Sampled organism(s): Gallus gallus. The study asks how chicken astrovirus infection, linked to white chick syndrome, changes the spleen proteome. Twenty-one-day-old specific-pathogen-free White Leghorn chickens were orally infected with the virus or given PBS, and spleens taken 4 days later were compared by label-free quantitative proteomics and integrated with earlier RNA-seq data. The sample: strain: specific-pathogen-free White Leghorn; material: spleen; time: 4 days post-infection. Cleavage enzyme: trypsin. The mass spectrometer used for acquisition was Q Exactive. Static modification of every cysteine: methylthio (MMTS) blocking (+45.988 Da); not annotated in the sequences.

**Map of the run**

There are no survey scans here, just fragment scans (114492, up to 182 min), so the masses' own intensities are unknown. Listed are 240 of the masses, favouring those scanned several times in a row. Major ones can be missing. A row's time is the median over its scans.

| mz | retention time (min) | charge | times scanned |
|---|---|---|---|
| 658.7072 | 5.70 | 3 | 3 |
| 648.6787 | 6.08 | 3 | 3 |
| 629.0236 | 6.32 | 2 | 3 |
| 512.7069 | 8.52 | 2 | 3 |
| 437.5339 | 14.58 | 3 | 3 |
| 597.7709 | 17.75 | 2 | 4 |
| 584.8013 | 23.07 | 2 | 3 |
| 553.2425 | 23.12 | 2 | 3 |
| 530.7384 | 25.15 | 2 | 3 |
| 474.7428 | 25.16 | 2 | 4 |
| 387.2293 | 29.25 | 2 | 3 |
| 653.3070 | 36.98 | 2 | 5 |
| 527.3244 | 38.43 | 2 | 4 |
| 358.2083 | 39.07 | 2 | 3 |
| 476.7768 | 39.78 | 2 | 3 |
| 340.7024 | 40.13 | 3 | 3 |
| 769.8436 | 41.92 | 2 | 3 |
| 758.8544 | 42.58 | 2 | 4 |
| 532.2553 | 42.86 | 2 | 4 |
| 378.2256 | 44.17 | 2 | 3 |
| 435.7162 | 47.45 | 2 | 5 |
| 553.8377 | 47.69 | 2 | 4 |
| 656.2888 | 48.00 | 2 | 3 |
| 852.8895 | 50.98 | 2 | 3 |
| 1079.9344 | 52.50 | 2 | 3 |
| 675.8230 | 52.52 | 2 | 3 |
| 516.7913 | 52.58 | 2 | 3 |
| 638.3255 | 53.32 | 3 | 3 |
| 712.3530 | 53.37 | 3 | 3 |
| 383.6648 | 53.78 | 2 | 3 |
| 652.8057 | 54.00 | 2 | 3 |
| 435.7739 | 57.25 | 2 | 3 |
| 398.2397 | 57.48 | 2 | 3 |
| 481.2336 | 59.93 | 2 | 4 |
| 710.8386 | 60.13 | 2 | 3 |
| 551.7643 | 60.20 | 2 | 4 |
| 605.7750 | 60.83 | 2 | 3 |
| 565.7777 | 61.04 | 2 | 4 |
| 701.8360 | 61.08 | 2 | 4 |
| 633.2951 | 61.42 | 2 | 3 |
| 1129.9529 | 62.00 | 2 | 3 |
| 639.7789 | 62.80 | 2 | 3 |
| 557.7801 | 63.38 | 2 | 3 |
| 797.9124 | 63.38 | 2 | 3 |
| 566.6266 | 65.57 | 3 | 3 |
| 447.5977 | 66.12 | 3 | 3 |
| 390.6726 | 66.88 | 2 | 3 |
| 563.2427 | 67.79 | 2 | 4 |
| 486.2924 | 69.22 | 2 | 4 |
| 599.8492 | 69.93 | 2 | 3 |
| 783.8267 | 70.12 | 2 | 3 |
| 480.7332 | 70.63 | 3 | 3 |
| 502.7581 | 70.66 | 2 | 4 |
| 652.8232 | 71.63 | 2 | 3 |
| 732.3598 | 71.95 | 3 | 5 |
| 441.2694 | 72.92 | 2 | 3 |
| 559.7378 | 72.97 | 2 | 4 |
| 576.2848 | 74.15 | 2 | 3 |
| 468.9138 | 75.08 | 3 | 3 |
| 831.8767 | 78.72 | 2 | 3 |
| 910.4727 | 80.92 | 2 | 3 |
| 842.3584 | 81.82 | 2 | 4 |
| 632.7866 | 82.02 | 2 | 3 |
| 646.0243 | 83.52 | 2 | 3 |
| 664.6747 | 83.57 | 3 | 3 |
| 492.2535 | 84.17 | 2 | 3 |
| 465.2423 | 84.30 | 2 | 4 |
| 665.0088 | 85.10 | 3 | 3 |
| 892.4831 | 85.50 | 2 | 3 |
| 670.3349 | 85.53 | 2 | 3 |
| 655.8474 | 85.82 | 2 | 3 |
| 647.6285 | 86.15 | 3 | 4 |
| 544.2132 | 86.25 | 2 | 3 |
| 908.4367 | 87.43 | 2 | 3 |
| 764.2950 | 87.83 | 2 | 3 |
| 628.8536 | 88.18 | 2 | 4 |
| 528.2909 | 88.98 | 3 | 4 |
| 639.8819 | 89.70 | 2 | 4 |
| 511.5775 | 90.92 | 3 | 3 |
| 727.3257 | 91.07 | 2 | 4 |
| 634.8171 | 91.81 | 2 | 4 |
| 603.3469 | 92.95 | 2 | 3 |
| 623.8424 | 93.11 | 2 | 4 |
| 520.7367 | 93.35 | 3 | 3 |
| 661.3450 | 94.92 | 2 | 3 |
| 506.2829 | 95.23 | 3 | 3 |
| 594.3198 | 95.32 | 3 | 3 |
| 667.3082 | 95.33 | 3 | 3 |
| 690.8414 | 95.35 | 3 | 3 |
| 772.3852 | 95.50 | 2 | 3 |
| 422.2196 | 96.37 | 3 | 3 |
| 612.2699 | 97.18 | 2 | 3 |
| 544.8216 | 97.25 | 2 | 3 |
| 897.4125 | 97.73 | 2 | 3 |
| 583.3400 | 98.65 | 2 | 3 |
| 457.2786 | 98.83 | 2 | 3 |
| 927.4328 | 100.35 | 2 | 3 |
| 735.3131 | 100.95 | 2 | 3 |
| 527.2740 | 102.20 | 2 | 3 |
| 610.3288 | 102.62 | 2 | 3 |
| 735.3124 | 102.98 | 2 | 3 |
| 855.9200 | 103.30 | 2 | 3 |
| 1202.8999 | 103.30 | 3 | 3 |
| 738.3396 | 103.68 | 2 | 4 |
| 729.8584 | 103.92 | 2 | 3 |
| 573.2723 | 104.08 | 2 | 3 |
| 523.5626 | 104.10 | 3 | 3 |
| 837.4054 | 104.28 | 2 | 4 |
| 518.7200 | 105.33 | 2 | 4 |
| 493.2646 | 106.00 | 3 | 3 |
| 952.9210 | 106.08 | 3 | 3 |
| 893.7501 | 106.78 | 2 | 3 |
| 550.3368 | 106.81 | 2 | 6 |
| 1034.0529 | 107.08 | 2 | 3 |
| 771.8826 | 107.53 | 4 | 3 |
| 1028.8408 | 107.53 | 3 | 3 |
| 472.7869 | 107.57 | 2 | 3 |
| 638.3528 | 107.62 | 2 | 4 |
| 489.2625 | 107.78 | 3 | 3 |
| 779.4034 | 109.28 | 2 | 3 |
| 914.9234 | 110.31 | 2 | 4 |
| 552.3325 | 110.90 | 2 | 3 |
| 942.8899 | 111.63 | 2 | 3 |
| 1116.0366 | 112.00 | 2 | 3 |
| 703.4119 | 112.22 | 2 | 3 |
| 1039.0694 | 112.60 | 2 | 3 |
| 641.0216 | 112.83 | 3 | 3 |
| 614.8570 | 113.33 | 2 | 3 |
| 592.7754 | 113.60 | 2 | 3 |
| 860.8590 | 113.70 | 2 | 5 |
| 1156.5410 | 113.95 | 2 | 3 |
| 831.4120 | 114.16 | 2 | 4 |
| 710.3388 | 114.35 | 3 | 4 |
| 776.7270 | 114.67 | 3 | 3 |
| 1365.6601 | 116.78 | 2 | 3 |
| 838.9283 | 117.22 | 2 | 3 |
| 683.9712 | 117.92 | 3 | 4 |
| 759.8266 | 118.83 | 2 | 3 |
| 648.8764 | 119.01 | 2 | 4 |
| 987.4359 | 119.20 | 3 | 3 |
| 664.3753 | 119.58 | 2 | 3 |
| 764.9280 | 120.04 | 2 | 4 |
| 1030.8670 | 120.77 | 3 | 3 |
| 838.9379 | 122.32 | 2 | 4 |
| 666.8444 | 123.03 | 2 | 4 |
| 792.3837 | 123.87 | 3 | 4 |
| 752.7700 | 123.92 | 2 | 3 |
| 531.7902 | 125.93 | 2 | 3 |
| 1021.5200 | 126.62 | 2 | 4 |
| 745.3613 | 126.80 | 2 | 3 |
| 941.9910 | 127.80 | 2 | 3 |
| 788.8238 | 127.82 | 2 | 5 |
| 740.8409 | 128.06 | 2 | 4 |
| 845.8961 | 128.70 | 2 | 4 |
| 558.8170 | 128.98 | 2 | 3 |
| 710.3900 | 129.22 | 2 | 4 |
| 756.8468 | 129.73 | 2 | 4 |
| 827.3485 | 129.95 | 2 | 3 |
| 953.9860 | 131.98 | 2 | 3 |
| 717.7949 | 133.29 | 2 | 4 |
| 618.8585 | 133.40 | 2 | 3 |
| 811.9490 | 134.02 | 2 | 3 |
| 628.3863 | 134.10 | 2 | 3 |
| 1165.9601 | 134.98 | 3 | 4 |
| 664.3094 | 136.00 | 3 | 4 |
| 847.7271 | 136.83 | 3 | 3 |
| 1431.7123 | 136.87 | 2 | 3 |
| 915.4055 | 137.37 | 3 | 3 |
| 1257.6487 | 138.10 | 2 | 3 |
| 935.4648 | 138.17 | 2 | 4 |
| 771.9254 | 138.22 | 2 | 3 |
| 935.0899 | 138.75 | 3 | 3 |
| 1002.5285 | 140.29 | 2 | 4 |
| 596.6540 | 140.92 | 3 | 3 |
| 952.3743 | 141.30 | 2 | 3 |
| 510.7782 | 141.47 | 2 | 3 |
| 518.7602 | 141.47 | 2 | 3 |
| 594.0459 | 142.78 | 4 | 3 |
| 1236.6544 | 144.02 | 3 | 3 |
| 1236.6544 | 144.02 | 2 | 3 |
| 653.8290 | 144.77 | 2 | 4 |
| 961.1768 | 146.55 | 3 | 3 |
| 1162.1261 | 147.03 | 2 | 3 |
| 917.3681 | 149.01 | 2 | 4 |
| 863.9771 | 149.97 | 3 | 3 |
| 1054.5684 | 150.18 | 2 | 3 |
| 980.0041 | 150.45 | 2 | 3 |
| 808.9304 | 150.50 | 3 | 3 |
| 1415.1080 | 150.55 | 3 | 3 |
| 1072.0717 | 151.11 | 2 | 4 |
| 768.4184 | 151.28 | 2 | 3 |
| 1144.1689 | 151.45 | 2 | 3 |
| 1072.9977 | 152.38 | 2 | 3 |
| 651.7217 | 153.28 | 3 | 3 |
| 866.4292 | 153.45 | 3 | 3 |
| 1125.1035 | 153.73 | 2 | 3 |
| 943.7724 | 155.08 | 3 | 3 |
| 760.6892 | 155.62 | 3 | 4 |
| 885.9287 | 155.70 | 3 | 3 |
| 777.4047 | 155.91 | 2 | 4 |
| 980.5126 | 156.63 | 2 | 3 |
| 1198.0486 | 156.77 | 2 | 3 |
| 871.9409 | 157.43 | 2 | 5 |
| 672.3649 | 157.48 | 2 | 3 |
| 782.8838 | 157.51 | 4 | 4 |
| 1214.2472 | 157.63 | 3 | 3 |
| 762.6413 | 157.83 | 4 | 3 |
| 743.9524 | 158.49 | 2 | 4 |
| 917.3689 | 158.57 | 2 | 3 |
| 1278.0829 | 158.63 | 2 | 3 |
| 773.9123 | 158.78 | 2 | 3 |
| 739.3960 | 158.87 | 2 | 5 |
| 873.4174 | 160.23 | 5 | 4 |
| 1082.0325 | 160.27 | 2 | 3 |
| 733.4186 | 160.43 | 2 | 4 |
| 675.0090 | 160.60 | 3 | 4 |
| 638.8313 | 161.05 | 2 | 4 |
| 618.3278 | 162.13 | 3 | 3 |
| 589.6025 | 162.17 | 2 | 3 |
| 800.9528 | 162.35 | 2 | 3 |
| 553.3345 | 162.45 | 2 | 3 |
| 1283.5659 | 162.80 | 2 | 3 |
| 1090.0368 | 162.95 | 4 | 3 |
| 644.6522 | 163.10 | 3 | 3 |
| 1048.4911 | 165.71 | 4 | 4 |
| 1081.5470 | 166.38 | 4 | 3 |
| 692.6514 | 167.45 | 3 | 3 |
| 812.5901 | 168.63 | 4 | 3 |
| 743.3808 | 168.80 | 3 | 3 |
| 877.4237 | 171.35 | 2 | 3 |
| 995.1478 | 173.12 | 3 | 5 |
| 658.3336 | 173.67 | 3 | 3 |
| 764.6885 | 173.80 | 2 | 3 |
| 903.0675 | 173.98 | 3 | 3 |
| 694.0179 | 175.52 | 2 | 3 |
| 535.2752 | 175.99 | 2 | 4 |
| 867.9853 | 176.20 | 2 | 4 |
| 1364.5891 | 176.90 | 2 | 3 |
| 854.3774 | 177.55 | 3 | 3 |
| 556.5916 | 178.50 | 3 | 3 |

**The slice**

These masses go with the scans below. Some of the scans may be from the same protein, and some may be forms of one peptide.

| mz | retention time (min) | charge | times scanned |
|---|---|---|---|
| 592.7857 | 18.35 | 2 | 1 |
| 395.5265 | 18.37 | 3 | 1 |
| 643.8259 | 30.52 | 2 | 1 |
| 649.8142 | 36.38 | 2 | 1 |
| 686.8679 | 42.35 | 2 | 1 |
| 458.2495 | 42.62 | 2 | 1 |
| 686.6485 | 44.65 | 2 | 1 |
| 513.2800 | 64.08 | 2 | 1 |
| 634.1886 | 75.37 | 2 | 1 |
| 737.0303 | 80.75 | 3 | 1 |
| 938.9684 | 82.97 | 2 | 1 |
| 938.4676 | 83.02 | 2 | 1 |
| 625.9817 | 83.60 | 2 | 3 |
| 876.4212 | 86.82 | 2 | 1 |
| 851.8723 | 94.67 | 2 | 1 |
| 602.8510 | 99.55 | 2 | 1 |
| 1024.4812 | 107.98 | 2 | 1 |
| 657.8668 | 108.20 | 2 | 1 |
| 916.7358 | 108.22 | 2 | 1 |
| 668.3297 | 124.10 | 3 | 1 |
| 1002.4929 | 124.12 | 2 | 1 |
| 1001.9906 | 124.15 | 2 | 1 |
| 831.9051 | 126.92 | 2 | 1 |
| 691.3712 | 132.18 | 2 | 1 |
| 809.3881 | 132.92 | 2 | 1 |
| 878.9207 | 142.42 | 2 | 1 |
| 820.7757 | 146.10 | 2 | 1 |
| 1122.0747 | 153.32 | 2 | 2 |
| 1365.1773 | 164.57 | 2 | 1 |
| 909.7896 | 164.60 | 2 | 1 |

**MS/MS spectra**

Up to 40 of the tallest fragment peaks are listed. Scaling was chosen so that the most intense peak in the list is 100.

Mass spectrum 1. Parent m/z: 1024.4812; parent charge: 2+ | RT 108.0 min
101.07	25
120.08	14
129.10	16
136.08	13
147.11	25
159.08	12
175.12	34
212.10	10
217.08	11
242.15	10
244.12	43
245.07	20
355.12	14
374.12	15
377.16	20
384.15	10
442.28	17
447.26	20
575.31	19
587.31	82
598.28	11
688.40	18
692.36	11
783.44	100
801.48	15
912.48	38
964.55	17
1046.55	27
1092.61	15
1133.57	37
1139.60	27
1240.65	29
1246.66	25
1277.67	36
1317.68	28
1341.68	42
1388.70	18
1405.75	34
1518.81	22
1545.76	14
Candidate: DEEAGGFTTNLEPVPLSDR at M+1
ID confidence: 90%
Fragment ions: 175.12 y1; 587.31 y5; 783.44 y7; 912.48 y8; 1139.60 y10; 1240.65 y11; 1341.68 y12; 374.12 b3; 217.08 a2; 120.08 F immonium

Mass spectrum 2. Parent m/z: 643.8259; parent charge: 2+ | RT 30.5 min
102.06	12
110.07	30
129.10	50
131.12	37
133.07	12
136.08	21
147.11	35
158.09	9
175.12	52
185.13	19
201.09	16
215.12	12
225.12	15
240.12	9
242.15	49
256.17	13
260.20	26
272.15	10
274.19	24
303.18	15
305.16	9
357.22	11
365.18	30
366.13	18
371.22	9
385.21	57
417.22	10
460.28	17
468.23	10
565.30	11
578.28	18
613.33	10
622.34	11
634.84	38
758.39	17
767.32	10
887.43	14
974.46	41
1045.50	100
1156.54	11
Candidate: LQASENNLQNR
ID confidence: 99%
Fragment ions: 175.12 y1; 417.22 y3; 758.39 y6; 887.43 y7; 974.46 y8; 1045.50 y9; 242.15 b2; 1156.54 y10-NH3; 578.28 y10-H2O^2+; 225.12 b2-NH3; 102.06 E immonium

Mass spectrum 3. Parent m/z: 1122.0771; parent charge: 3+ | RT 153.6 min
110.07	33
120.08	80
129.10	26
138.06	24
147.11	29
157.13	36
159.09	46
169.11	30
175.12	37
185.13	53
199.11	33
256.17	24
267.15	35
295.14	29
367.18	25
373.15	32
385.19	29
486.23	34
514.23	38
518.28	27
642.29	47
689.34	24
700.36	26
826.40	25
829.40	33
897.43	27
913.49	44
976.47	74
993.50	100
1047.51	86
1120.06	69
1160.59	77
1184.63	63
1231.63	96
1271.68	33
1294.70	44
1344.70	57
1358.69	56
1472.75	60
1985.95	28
Candidate: no reliable match
Several fragments fit a peptide of similar m/z: ALAPTWEQLALAFEHSETVK, charge 2, m/z 1121.08; its peaks: 147.11 y1; 185.13 b2; 256.17 b3; 700.36 y6; 829.40 y7; 976.47 y8; 1047.51 y9; 1160.59 y10; 1231.63 y11

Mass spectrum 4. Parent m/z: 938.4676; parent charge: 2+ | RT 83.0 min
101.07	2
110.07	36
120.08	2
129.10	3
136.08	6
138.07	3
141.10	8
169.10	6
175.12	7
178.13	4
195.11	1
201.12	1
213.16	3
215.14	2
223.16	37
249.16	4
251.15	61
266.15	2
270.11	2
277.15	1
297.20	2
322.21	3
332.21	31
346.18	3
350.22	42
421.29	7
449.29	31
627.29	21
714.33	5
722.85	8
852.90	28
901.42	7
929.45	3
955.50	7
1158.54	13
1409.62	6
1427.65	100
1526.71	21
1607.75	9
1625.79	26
Candidate: HLVVPGDTITTDTGYMR
ID confidence: 90%
Fragment ions: 175.12 y1; 627.29 y5; 1427.65 y13; 714.33 y13^2+; 1526.71 y14; 1625.79 y15; 251.15 b2; 350.22 b3; 449.29 b4; 332.21 b3-H2O; 223.16 a2; 421.29 a4; 213.16 LV internal; 215.14 TI internal; 270.11 PGD internal; 110.07 H immonium; 136.08 Y immonium

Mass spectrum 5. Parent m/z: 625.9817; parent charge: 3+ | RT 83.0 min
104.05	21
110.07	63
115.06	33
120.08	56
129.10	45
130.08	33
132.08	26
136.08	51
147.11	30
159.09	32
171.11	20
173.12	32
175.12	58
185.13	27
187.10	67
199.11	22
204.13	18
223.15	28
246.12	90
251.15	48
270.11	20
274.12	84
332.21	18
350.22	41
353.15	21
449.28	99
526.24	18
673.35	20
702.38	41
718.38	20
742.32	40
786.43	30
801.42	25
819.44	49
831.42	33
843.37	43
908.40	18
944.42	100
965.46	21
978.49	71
The same neutral mass as scan 4, at another charge and at about the same time. The peaks in common include scan 4's b2, b3, b4 and y1.
Candidate: HLVVPGDTITTDTGYMR
ID confidence: 99%
Fragment ions: 175.12 y1; 526.24 y4; 742.32 y6; 843.37 y7; 944.42 y8; 251.15 b2; 350.22 b3; 449.28 b4; 718.38 b7; 819.44 b8; 332.21 b3-H2O; 801.42 b8-H2O; 270.11 PGD internal; 104.05 M immonium; 110.07 H immonium; 136.08 Y immonium

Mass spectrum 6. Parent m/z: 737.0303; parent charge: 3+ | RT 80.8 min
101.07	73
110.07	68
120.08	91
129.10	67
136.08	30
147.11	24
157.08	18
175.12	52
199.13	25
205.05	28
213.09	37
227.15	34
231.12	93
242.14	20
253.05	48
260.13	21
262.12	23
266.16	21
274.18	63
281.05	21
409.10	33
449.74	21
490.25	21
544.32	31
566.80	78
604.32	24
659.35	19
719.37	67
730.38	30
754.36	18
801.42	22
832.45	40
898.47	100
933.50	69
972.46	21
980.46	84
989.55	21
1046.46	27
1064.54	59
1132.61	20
Candidate: KHPDLHGFYTDPAADLANAR
ID confidence: 90%
Fragment ions: 175.12 y1; 544.32 y5; 659.35 y6; 730.38 y7; 801.42 y8; 898.47 y9; 449.74 y9^2+; 972.46 y18^2+; 266.16 b2; 110.07 H immonium; 120.08 F immonium; 136.08 Y immonium
Further peaks fit a co-eluting peptide: CMQMTLTQTDVR, charge 2, m/z 736.82; its peaks: 274.18 y2; 409.10 b3; 719.37 y6; 832.45 y7; 933.50 y8; 1064.54 y9

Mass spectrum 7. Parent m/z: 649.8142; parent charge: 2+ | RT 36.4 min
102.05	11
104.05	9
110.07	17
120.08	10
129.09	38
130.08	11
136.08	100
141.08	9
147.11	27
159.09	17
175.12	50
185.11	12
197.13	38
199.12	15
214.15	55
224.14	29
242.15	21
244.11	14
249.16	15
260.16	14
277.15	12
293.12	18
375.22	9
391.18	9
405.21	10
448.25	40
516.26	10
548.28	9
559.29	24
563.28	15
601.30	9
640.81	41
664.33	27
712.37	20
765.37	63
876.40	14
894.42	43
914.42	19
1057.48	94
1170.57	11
Candidate: QLYETTDTATR
ID confidence: 99%
Fragment ions: 175.12 y1; 448.25 y4; 563.28 y5; 664.33 y6; 765.37 y7; 894.42 y8; 1057.48 y9; 1170.57 y10; 242.15 b2; 405.21 b3; 876.40 y8-H2O; 224.14 b2-H2O; 214.15 a2; 640.81 precursor-H2O^2+; 277.15 LY internal; 102.05 E immonium; 136.08 Y immonium

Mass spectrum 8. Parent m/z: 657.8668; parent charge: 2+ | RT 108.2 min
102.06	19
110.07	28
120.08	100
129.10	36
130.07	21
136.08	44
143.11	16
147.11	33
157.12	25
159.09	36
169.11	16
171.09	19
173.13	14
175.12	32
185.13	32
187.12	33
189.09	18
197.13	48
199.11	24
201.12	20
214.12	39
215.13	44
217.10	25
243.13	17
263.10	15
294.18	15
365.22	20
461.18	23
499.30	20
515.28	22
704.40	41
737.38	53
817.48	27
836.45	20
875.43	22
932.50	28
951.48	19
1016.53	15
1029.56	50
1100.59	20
Candidate: LTAPDISLTLDR
ID confidence: 99%
Fragment ions: 175.12 y1; 704.40 y6; 817.48 y7; 932.50 y8; 1029.56 y9; 515.28 y9^2+; 1100.59 y10; 197.13 b2-H2O; 365.22 b4-H2O

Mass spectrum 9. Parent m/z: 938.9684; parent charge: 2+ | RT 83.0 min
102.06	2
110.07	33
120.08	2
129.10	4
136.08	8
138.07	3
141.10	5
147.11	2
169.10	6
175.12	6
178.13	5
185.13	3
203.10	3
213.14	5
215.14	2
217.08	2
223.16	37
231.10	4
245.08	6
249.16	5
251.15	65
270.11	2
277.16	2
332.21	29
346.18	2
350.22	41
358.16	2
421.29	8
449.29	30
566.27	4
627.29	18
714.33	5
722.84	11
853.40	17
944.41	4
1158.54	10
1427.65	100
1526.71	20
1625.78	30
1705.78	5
Candidate: HLVVPGDTITTDTGYMR at M+1
ID confidence: 90%
Fragment ions: 175.12 y1; 627.29 y5; 944.41 y8; 1158.54 y10; 1427.65 y13; 714.33 y13^2+; 1526.71 y14; 1625.78 y15; 251.15 b2; 350.22 b3; 449.29 b4; 332.21 b3-H2O; 223.16 a2; 421.29 a4; 203.10 TT internal; 215.14 TI internal; 217.08 DT internal; 270.11 PGD internal; 110.07 H immonium; 136.08 Y immonium

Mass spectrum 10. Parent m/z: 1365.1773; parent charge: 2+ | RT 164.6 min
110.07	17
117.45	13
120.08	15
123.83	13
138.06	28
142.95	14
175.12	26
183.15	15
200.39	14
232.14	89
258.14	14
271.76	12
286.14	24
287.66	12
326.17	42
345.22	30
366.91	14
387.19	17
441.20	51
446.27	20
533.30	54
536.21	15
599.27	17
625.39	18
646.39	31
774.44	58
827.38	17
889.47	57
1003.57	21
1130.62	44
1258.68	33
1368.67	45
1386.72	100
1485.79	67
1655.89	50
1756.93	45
Candidate: DGLEDPLDDTGLVQQQLDQLSTIGR at M+3
ID confidence: 99%
Fragment ions: 175.12 y1; 232.14 y2; 345.22 y3; 446.27 y4; 533.30 y5; 646.39 y6; 774.44 y7; 889.47 y8; 1130.62 y10; 1258.68 y11; 1386.72 y12; 1485.79 y13; 1655.89 y15; 1756.93 y16; 286.14 b3; 258.14 a3; 326.17 DPL internal; 387.19 DTGL internal; 441.20 DPLD internal; 599.27 PLDDTG internal

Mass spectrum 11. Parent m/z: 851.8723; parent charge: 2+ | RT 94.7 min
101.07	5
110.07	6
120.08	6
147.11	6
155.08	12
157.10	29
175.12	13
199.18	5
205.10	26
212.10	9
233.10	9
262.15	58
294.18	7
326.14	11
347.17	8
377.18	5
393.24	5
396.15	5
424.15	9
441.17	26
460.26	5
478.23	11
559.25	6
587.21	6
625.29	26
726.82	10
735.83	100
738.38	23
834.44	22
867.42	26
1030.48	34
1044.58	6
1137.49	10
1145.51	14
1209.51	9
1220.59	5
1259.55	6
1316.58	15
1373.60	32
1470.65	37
Candidate: TMPGGNDYEIFTDSR
ID confidence: 99%
Fragment ions: 175.12 y1; 262.15 y2; 377.18 y3; 478.23 y4; 625.29 y5; 738.38 y6; 867.42 y7; 1030.48 y8; 1145.51 y9; 1259.55 y10; 1316.58 y11; 1373.60 y12; 1470.65 y13; 735.83 y13^2+; 726.82 y13-H2O^2+; 205.10 a2; 155.08 PG internal; 212.10 PGG internal; 326.14 PGGN internal; 441.17 PGGND internal; 120.08 F immonium

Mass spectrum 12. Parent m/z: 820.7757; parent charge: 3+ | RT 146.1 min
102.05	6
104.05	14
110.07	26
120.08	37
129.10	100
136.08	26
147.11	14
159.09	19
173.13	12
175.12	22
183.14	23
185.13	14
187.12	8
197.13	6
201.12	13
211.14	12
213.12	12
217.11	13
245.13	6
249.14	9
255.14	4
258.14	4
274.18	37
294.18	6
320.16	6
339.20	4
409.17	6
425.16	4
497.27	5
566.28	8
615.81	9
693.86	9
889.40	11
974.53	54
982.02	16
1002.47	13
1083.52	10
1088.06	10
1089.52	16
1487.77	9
Candidate: GVKPDPLQHWEVVPIEVFDVR at M+1
ID confidence: 75%
Competing matches: something unlisted - 25%
Fragment ions: 175.12 y1; 974.53 y8; 1487.77 y12; 982.02 y16^2+; 1088.06 y18^2+; 497.27 b5; 249.14 b5^2+; 693.86 b12^2+; 129.10 a2; 197.13 VP internal; 211.14 PL internal; 339.20 PLQ internal; 102.05 E immonium; 110.07 H immonium; 120.08 F immonium; 159.09 W immonium

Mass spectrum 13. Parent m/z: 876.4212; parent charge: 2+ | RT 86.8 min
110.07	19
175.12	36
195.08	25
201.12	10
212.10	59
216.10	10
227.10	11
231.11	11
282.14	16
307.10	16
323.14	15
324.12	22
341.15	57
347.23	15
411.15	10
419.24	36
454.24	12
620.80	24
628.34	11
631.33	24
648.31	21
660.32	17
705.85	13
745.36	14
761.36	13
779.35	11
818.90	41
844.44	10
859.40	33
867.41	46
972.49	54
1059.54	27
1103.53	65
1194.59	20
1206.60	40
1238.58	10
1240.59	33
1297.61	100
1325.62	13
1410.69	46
Candidate: NPEIGHMLNNPDIMR at M+1
ID confidence: 90%
Fragment ions: 175.12 y1; 419.24 y3; 631.33 y5; 745.36 y6; 859.40 y7; 972.49 y8; 1103.53 y9; 1240.59 y10; 620.80 y10^2+; 1297.61 y11; 1410.69 y12; 705.85 y12^2+; 818.90 y14^2+; 212.10 b2; 341.15 b3; 648.31 b6; 779.35 b7; 761.36 y13-H2O^2+; 323.14 b3-H2O; 324.12 b3-NH3; 867.41 precursor-NH3^2+; 227.10 PE internal; 110.07 H immonium

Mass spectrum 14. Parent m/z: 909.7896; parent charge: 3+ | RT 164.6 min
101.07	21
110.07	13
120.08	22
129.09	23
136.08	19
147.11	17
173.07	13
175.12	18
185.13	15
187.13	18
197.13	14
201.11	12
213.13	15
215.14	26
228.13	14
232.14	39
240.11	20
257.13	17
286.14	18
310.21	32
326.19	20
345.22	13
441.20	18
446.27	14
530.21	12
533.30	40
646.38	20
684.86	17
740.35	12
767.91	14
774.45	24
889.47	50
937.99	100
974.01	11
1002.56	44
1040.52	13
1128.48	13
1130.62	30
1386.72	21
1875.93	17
Candidate: DGLEDPLDDTGLVQQQLDQLSTIGR at M+1
ID confidence: 99%
Fragment ions: 175.12 y1; 232.14 y2; 345.22 y3; 446.27 y4; 533.30 y5; 646.38 y6; 774.45 y7; 889.47 y8; 1002.56 y9; 1130.62 y10; 286.14 b3; 530.21 b5; 740.35 b7; 1128.48 b11; 684.86 y12-H2O^2+; 197.13 TI-H2O internal; 215.14 TI internal; 228.13 VQ internal; 257.13 QQ internal; 101.07 Q immonium

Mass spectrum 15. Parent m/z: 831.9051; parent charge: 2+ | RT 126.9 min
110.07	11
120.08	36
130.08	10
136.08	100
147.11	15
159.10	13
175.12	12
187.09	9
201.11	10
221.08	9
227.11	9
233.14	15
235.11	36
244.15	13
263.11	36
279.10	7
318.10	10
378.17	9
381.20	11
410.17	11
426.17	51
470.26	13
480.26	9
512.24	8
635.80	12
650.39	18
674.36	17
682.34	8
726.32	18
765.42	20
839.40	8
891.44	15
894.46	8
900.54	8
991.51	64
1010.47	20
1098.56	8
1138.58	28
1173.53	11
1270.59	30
Candidate: FDYVFPEN[+0.9840]GLVAYK
ID confidence: 98%
Fragment ions: 147.11 y1; 650.39 y6; 765.42 y7; 894.46 y8; 991.51 y9; 1138.58 y10; 426.17 b3; 235.11 a2; 279.10 DY internal; 378.17 DYV internal; 512.24 PEN[+0.9840]GL internal; 120.08 F immonium; 136.08 Y immonium

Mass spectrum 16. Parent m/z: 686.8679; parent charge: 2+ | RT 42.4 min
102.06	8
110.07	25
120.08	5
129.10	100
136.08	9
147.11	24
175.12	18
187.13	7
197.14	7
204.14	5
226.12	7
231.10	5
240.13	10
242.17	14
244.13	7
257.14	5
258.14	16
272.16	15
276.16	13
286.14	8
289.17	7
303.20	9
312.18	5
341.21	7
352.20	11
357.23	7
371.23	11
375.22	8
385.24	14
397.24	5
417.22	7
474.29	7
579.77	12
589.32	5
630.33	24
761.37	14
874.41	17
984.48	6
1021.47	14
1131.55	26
Candidate: IKEQLGDDVVEK
ID confidence: 99%
Fragment ions: 276.16 y2; 375.22 y3; 474.29 y4; 589.32 y5; 761.37 y7; 1131.55 y10; 630.33 y11^2+; 371.23 b3; 129.10 y1-H2O; 984.48 y9-H2O; 102.06 E immonium

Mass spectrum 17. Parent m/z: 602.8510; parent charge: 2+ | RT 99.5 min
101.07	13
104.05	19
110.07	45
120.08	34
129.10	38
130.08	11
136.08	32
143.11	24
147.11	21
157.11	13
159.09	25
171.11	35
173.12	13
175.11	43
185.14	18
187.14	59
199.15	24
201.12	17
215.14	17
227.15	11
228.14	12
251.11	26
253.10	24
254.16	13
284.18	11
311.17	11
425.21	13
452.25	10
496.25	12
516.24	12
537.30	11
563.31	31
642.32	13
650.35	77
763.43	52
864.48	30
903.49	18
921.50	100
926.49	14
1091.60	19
Candidate: LGLGTLSSSLTR
ID confidence: 99%
Fragment ions: 563.31 y5; 650.35 y6; 763.43 y7; 864.48 y8; 921.50 y9; 1091.60 y11; 171.11 b2; 903.49 y9-H2O; 452.25 y9-H2O^2+; 537.30 y11-H2O^2+

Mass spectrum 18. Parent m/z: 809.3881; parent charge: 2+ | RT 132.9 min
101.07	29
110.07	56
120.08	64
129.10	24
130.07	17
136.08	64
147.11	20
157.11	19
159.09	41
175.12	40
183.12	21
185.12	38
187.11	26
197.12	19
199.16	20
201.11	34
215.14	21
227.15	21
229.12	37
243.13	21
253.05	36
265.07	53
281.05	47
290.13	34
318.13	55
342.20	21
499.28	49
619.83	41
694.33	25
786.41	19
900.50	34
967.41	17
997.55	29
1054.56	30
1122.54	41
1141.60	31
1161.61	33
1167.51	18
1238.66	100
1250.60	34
Candidate: CMVPSGPPIAAIMER
ID confidence: 99%
Fragment ions: 175.12 y1; 900.50 y8; 997.55 y9; 499.28 y9^2+; 1054.56 y10; 1141.60 y11; 1238.66 y12; 619.83 y12^2+; 281.05 b2; 157.11 y1-H2O; 253.05 a2

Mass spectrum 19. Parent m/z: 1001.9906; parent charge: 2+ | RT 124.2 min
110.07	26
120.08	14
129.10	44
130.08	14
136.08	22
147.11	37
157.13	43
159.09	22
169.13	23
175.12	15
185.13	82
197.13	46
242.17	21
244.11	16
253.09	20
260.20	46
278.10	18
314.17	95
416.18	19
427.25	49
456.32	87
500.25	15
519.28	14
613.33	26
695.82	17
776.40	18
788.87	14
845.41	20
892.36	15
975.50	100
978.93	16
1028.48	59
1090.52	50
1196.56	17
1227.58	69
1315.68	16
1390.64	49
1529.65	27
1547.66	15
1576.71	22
Candidate: AIELWYHDPACTTPVLK
ID confidence: 99%
Fragment ions: 147.11 y1; 260.20 y2; 456.32 y4; 975.50 y9; 1090.52 y10; 1227.58 y11; 1390.64 y12; 695.82 y12^2+; 1576.71 y13; 788.87 y13^2+; 845.41 y14^2+; 185.13 b2; 314.17 b3; 427.25 b4; 613.33 b5; 776.40 b6; 1028.48 b8; 1196.56 b10; 1547.66 b13; 1529.65 b13-H2O; 169.13 PV-CO internal; 197.13 PV internal; 253.09 HD internal; 110.07 H immonium; 136.08 Y immonium; 159.09 W immonium

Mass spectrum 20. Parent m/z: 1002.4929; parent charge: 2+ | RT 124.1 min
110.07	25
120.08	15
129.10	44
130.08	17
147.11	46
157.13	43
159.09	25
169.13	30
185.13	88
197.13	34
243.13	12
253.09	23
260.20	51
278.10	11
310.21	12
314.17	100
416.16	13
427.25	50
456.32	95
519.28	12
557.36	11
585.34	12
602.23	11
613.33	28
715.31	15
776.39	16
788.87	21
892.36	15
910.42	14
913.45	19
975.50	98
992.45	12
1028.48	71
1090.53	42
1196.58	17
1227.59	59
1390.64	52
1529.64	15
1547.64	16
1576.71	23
Candidate: AIELWYHDPACTTPVLK at M+1
ID confidence: 99%
Fragment ions: 147.11 y1; 260.20 y2; 456.32 y4; 557.36 y5; 975.50 y9; 1090.53 y10; 1227.59 y11; 1390.64 y12; 1576.71 y13; 788.87 y13^2+; 185.13 b2; 314.17 b3; 427.25 b4; 613.33 b5; 776.39 b6; 913.45 b7; 1028.48 b8; 1196.58 b10; 1547.64 b13; 1529.64 b13-H2O; 157.13 a2; 585.34 a5; 197.13 PV internal; 243.13 IE internal; 253.09 HD internal; 310.21 PVL internal; 416.16 YHD internal; 602.23 WYHD internal; 110.07 H immonium; 159.09 W immonium

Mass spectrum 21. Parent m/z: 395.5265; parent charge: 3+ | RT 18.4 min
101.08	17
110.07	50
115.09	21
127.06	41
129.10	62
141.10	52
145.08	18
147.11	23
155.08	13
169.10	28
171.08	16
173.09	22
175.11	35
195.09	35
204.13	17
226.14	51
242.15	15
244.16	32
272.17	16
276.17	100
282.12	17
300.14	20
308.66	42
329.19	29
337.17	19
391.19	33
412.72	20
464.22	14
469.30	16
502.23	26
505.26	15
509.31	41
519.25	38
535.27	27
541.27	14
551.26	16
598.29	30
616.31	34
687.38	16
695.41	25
Candidate: GHSVTSPQDTR
ID confidence: 99%
Fragment ions: 276.17 y2; 391.19 y3; 519.25 y4; 616.31 y5; 308.66 y5^2+; 195.09 b2; 282.12 b3; 502.23 y4-NH3; 598.29 y5-H2O; 300.14 y5-NH3^2+; 464.22 b5-H2O; 551.26 b6-H2O; 110.07 H immonium

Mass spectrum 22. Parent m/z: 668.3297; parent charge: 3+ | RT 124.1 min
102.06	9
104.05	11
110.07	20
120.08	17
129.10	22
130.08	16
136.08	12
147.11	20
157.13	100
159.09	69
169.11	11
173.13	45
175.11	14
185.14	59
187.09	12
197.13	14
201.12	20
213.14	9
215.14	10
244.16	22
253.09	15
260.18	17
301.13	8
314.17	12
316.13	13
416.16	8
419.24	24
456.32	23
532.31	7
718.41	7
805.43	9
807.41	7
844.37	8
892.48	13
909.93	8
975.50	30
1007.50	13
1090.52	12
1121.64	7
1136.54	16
Same neutral mass as scan 19, at another charge and at about the same time. The peaks in common include scan 19's b3, y1, y4, y9 and y10.
Candidate: AIELWYHDPACTTPVLK
ID confidence: 90%
Fragment ions: 147.11 y1; 456.32 y4; 807.41 y7; 975.50 y9; 1090.52 y10; 909.93 y15^2+; 314.17 b3; 157.13 a2; 253.09 HD internal; 301.13 YH internal; 416.16 YHD internal; 102.06 E immonium; 110.07 H immonium; 136.08 Y immonium; 159.09 W immonium

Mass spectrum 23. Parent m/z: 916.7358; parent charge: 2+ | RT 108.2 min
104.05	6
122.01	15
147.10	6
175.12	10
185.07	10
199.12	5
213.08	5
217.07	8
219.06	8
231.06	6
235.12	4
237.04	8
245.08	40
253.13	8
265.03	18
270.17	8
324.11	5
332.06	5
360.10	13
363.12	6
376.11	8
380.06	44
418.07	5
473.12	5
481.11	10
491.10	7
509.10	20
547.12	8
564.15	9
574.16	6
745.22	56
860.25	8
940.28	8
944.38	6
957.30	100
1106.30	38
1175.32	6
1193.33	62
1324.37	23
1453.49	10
Candidate: CDDEMSCPDGNTCCR
ID confidence: 99%
Fragment ions: 175.12 y1; 574.16 y4; 745.22 y6; 860.25 y7; 957.30 y8; 1106.30 y9; 1193.33 y10; 1324.37 y11; 265.03 b2; 380.06 b3; 509.10 b4; 940.28 y8-NH3; 1175.32 y10-H2O; 122.01 a1; 237.04 a2; 481.11 a4; 231.06 DD internal; 245.08 DE internal; 360.10 DDE internal; 104.05 M immonium

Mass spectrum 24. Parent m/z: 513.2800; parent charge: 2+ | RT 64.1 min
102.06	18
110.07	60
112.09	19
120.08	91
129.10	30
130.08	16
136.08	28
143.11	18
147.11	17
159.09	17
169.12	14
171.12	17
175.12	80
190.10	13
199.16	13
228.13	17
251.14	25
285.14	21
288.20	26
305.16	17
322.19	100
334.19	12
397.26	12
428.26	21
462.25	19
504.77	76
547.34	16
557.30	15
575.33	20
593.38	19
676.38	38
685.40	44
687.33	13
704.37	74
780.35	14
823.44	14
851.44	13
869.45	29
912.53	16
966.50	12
Candidate: RGTFIEFR
ID confidence: 99%
Fragment ions: 175.12 y1; 322.19 y2; 869.45 y7; 462.25 b4; 575.33 b5; 704.37 b6; 851.44 b7; 305.16 y2-NH3; 676.38 a6; 823.44 a7; 504.77 precursor-NH3^2+; 102.06 E immonium; 112.09 R-NH3 immonium; 120.08 F immonium

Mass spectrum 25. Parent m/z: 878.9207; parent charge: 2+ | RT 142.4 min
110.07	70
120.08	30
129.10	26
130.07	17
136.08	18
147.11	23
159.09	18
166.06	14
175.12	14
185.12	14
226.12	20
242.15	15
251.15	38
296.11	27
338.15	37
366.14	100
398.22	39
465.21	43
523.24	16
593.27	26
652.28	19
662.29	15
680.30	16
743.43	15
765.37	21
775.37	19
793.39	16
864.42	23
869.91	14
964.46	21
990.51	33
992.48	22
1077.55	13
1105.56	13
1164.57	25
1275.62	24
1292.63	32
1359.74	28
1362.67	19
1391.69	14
Candidate: [+42.0106]-ADHVQSLAQLENLCK
ID confidence: 99%
Fragment ions: 147.11 y1; 296.11 y2; 523.24 y4; 652.28 y5; 765.37 y6; 964.46 y8; 1077.55 y9; 1164.57 y10; 1292.63 y11; 1391.69 y12; 366.14 b3; 465.21 b4; 593.27 b5; 680.30 b6; 793.39 b7; 864.42 b8; 992.48 b9; 1105.56 b10; 1275.62 y11-NH3; 662.29 b6-H2O; 775.37 b7-H2O; 338.15 a3; 869.91 precursor-H2O^2+; 242.15 QL internal; 110.07 H immonium

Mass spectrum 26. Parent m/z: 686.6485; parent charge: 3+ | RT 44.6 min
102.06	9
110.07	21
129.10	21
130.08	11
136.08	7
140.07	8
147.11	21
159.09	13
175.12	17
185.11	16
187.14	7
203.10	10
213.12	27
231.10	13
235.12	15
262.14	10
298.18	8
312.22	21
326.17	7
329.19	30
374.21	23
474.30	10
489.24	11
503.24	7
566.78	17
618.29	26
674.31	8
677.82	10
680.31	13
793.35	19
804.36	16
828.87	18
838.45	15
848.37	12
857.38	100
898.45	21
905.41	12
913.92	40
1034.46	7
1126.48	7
Candidate: ETIGAHREEETWEDAQR at M+1
ID confidence: 99%
Fragment ions: 175.12 y1; 374.21 y3; 489.24 y4; 618.29 y5; 804.36 y6; 905.41 y7; 1034.46 y8; 793.35 y12^2+; 828.87 y13^2+; 857.38 y14^2+; 913.92 y15^2+; 231.10 b2; 848.37 y14-H2O^2+; 326.17 b3-H2O; 503.24 b9-H2O^2+; 102.06 a1; 203.10 a2; 680.31 precursor-H2O^3+; 110.07 H immonium; 159.09 W immonium

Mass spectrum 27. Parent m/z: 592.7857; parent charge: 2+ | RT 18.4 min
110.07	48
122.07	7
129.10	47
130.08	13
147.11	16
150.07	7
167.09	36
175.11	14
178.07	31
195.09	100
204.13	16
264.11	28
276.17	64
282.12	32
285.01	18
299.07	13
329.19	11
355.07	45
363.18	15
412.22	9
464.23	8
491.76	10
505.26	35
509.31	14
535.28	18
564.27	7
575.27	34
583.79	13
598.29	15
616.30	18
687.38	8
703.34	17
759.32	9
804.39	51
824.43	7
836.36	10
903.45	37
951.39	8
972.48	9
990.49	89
The same neutral mass as scan 21, in a different charge state and at about the same time. Recurring here: scan 21's b2, b3, y2 and y5.
Candidate: GHSVTSPQDTR
ID confidence: 99%
Fragment ions: 276.17 y2; 616.30 y5; 703.34 y6; 804.39 y7; 903.45 y8; 990.49 y9; 564.27 y10^2+; 195.09 b2; 282.12 b3; 598.29 y5-H2O; 972.48 y9-H2O; 264.11 b3-H2O; 363.18 b4-H2O; 583.79 precursor-H2O^2+; 110.07 H immonium

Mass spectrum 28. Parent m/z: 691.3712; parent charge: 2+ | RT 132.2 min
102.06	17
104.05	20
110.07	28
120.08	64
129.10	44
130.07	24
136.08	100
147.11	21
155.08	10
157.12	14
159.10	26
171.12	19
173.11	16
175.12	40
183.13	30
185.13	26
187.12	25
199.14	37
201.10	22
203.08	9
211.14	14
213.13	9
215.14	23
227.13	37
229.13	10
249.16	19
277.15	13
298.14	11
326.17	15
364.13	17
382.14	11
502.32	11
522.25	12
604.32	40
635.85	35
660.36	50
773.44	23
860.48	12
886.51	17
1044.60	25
Candidate: MSYLLLPLDTSK at M+1
ID confidence: 70%
Competing matches: something unlisted - 30%
Fragment ions: 147.11 y1; 660.36 y6; 773.44 y7; 886.51 y8; 382.14 b3; 364.13 b3-H2O; 326.17 PLD internal; 104.05 M immonium; 136.08 Y immonium

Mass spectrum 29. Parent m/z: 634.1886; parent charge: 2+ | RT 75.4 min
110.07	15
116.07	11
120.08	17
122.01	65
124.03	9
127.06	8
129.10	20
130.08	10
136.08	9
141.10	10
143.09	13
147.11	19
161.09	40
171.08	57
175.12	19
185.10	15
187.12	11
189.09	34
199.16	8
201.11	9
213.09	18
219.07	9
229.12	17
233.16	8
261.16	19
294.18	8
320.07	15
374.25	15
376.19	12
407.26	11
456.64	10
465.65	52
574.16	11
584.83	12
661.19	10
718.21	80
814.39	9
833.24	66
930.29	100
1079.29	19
Candidate: TSCPDGSTCCR
ID confidence: 99%
Fragment ions: 175.12 y1; 574.16 y4; 661.19 y5; 718.21 y6; 833.24 y7; 930.29 y8; 465.65 y8^2+; 1079.29 y9; 189.09 b2; 456.64 y8-H2O^2+; 320.07 b3-H2O; 213.09 PD internal

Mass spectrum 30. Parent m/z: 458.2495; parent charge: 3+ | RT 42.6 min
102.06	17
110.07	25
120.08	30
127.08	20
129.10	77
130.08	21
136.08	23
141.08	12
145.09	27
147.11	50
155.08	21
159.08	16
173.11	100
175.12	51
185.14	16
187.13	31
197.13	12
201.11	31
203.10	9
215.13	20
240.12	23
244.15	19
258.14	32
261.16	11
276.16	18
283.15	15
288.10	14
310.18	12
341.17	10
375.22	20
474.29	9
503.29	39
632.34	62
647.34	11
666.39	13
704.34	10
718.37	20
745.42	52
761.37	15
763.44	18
Same neutral mass as scan 16, in a different charge state and at about the same time. The peaks in common include scan 16's y2, y3, y4 and y7.
Candidate: IKEQLGDDVVEK
ID confidence: 90%
Fragment ions: 147.11 y1; 276.16 y2; 375.22 y3; 474.29 y4; 704.34 y6; 761.37 y7; 102.06 E immonium

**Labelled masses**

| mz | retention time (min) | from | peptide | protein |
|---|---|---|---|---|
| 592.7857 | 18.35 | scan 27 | GHSVTSPQDTR | PMM2 |
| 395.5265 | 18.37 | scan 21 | GHSVTSPQDTR | PMM2 |
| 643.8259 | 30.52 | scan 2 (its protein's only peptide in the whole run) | LQASENNLQNR | TBC1D1 (rests on one peptide) |
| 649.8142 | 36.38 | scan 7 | QLYETTDTATR | XPO7 |
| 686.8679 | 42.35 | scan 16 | IKEQLGDDVVEK | PMM2 |
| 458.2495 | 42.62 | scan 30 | IKEQLGDDVVEK | PMM2 |
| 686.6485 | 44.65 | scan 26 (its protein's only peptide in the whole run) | ETIGAHREEETWEDAQR at M+1 | NDUFB11 (rests on one peptide) |
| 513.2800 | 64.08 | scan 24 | RGTFIEFR | PMM2 |
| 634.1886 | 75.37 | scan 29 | TSCPDGSTCCR | Granulin precursor (A0A8V0ZVA9) |
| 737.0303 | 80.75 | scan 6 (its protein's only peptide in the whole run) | KHPDLHGFYTDPAADLANAR | NDUFB11 (rests on one peptide) |
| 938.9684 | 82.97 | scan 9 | HLVVPGDTITTDTGYMR at M+1 | EXOSC2 |
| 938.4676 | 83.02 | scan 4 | HLVVPGDTITTDTGYMR | EXOSC2 |
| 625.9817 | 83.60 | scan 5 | HLVVPGDTITTDTGYMR | EXOSC2 |
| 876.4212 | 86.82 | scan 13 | NPEIGHMLNNPDIMR at M+1 | UBQLN1 |
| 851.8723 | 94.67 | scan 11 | TMPGGNDYEIFTDSR | PMM2 |
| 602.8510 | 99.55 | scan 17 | LGLGTLSSSLTR | SBF1 |
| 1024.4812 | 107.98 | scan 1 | DEEAGGFTTNLEPVPLSDR at M+1 | EXOSC2 |
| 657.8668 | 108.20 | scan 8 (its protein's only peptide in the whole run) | LTAPDISLTLDR | BNIP2 (rests on one peptide) |
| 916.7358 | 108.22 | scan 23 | CDDEMSCPDGNTCCR | Granulin precursor (A0A8V0ZVA9) |
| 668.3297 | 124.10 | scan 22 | AIELWYHDPACTTPVLK | XPO7 |
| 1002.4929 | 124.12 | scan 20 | AIELWYHDPACTTPVLK at M+1 | XPO7 |
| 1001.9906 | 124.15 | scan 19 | AIELWYHDPACTTPVLK | XPO7 |
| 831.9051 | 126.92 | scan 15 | FDYVFPEN[+0.9840]GLVAYK | PMM2 |
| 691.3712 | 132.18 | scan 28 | MSYLLLPLDTSK at M+1 (uncertain) | SBF1, if the peptide is right |
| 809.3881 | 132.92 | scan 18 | CMVPSGPPIAAIMER | SBF1 |
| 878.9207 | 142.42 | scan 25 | [+42.0106]-ADHVQSLAQLENLCK | XPO7 |
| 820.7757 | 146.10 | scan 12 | GVKPDPLQHWEVVPIEVFDVR at M+1 (uncertain) | SBF1, if the peptide is right |
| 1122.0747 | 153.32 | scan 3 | unassigned | - |
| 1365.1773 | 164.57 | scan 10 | DGLEDPLDDTGLVQQQLDQLSTIGR at M+3 | XPO7 |
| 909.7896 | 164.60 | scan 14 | DGLEDPLDDTGLVQQQLDQLSTIGR at M+1 | XPO7 |

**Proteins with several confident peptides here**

- Scans 1, 4, 5 and 9: 2 peptides of Exosome complex component RRP4 (EXOSC2, A0A1L1RZU7). These scans cover residues 26-42 and 214-232 of its 294 residues.
- Scans 6 and 26: 2 peptides of NADH dehydrogenase [ubiquinone] 1 beta subcomplex subunit 11, mitochondrial (NDUFB11, A0A8V0X535). These scans cover residues 33-69 of its 135 residues.
- Scans 7, 10, 14, 19, 20, 22 and 25: 4 peptides of Exportin-7 (XPO7, Q5ZLT0). These scans cover residues 2-27, 427-451 and 757-773 of its 1087 residues.
- Scans 11, 15, 16, 21, 24, 27 and 30: 5 peptides of Phosphomannomutase (PMM2, A0A8V0Z0B1). These scans cover residues 85-110, 149-156, 244-258 and 261-271 of its 279 residues.
- Scans 17 and 18: 2 peptides of SET binding factor 1 (SBF1, A0A1D5PEM8). These scans cover residues 527-541 and 1146-1157 of its 1939 residues. Scans 12 and 28 may belong here too.
- Scans 23 and 29: 2 peptides of Granulin precursor (A0A8V0ZVA9). These scans cover residues 180-194 and 260-270 of its 302 residues.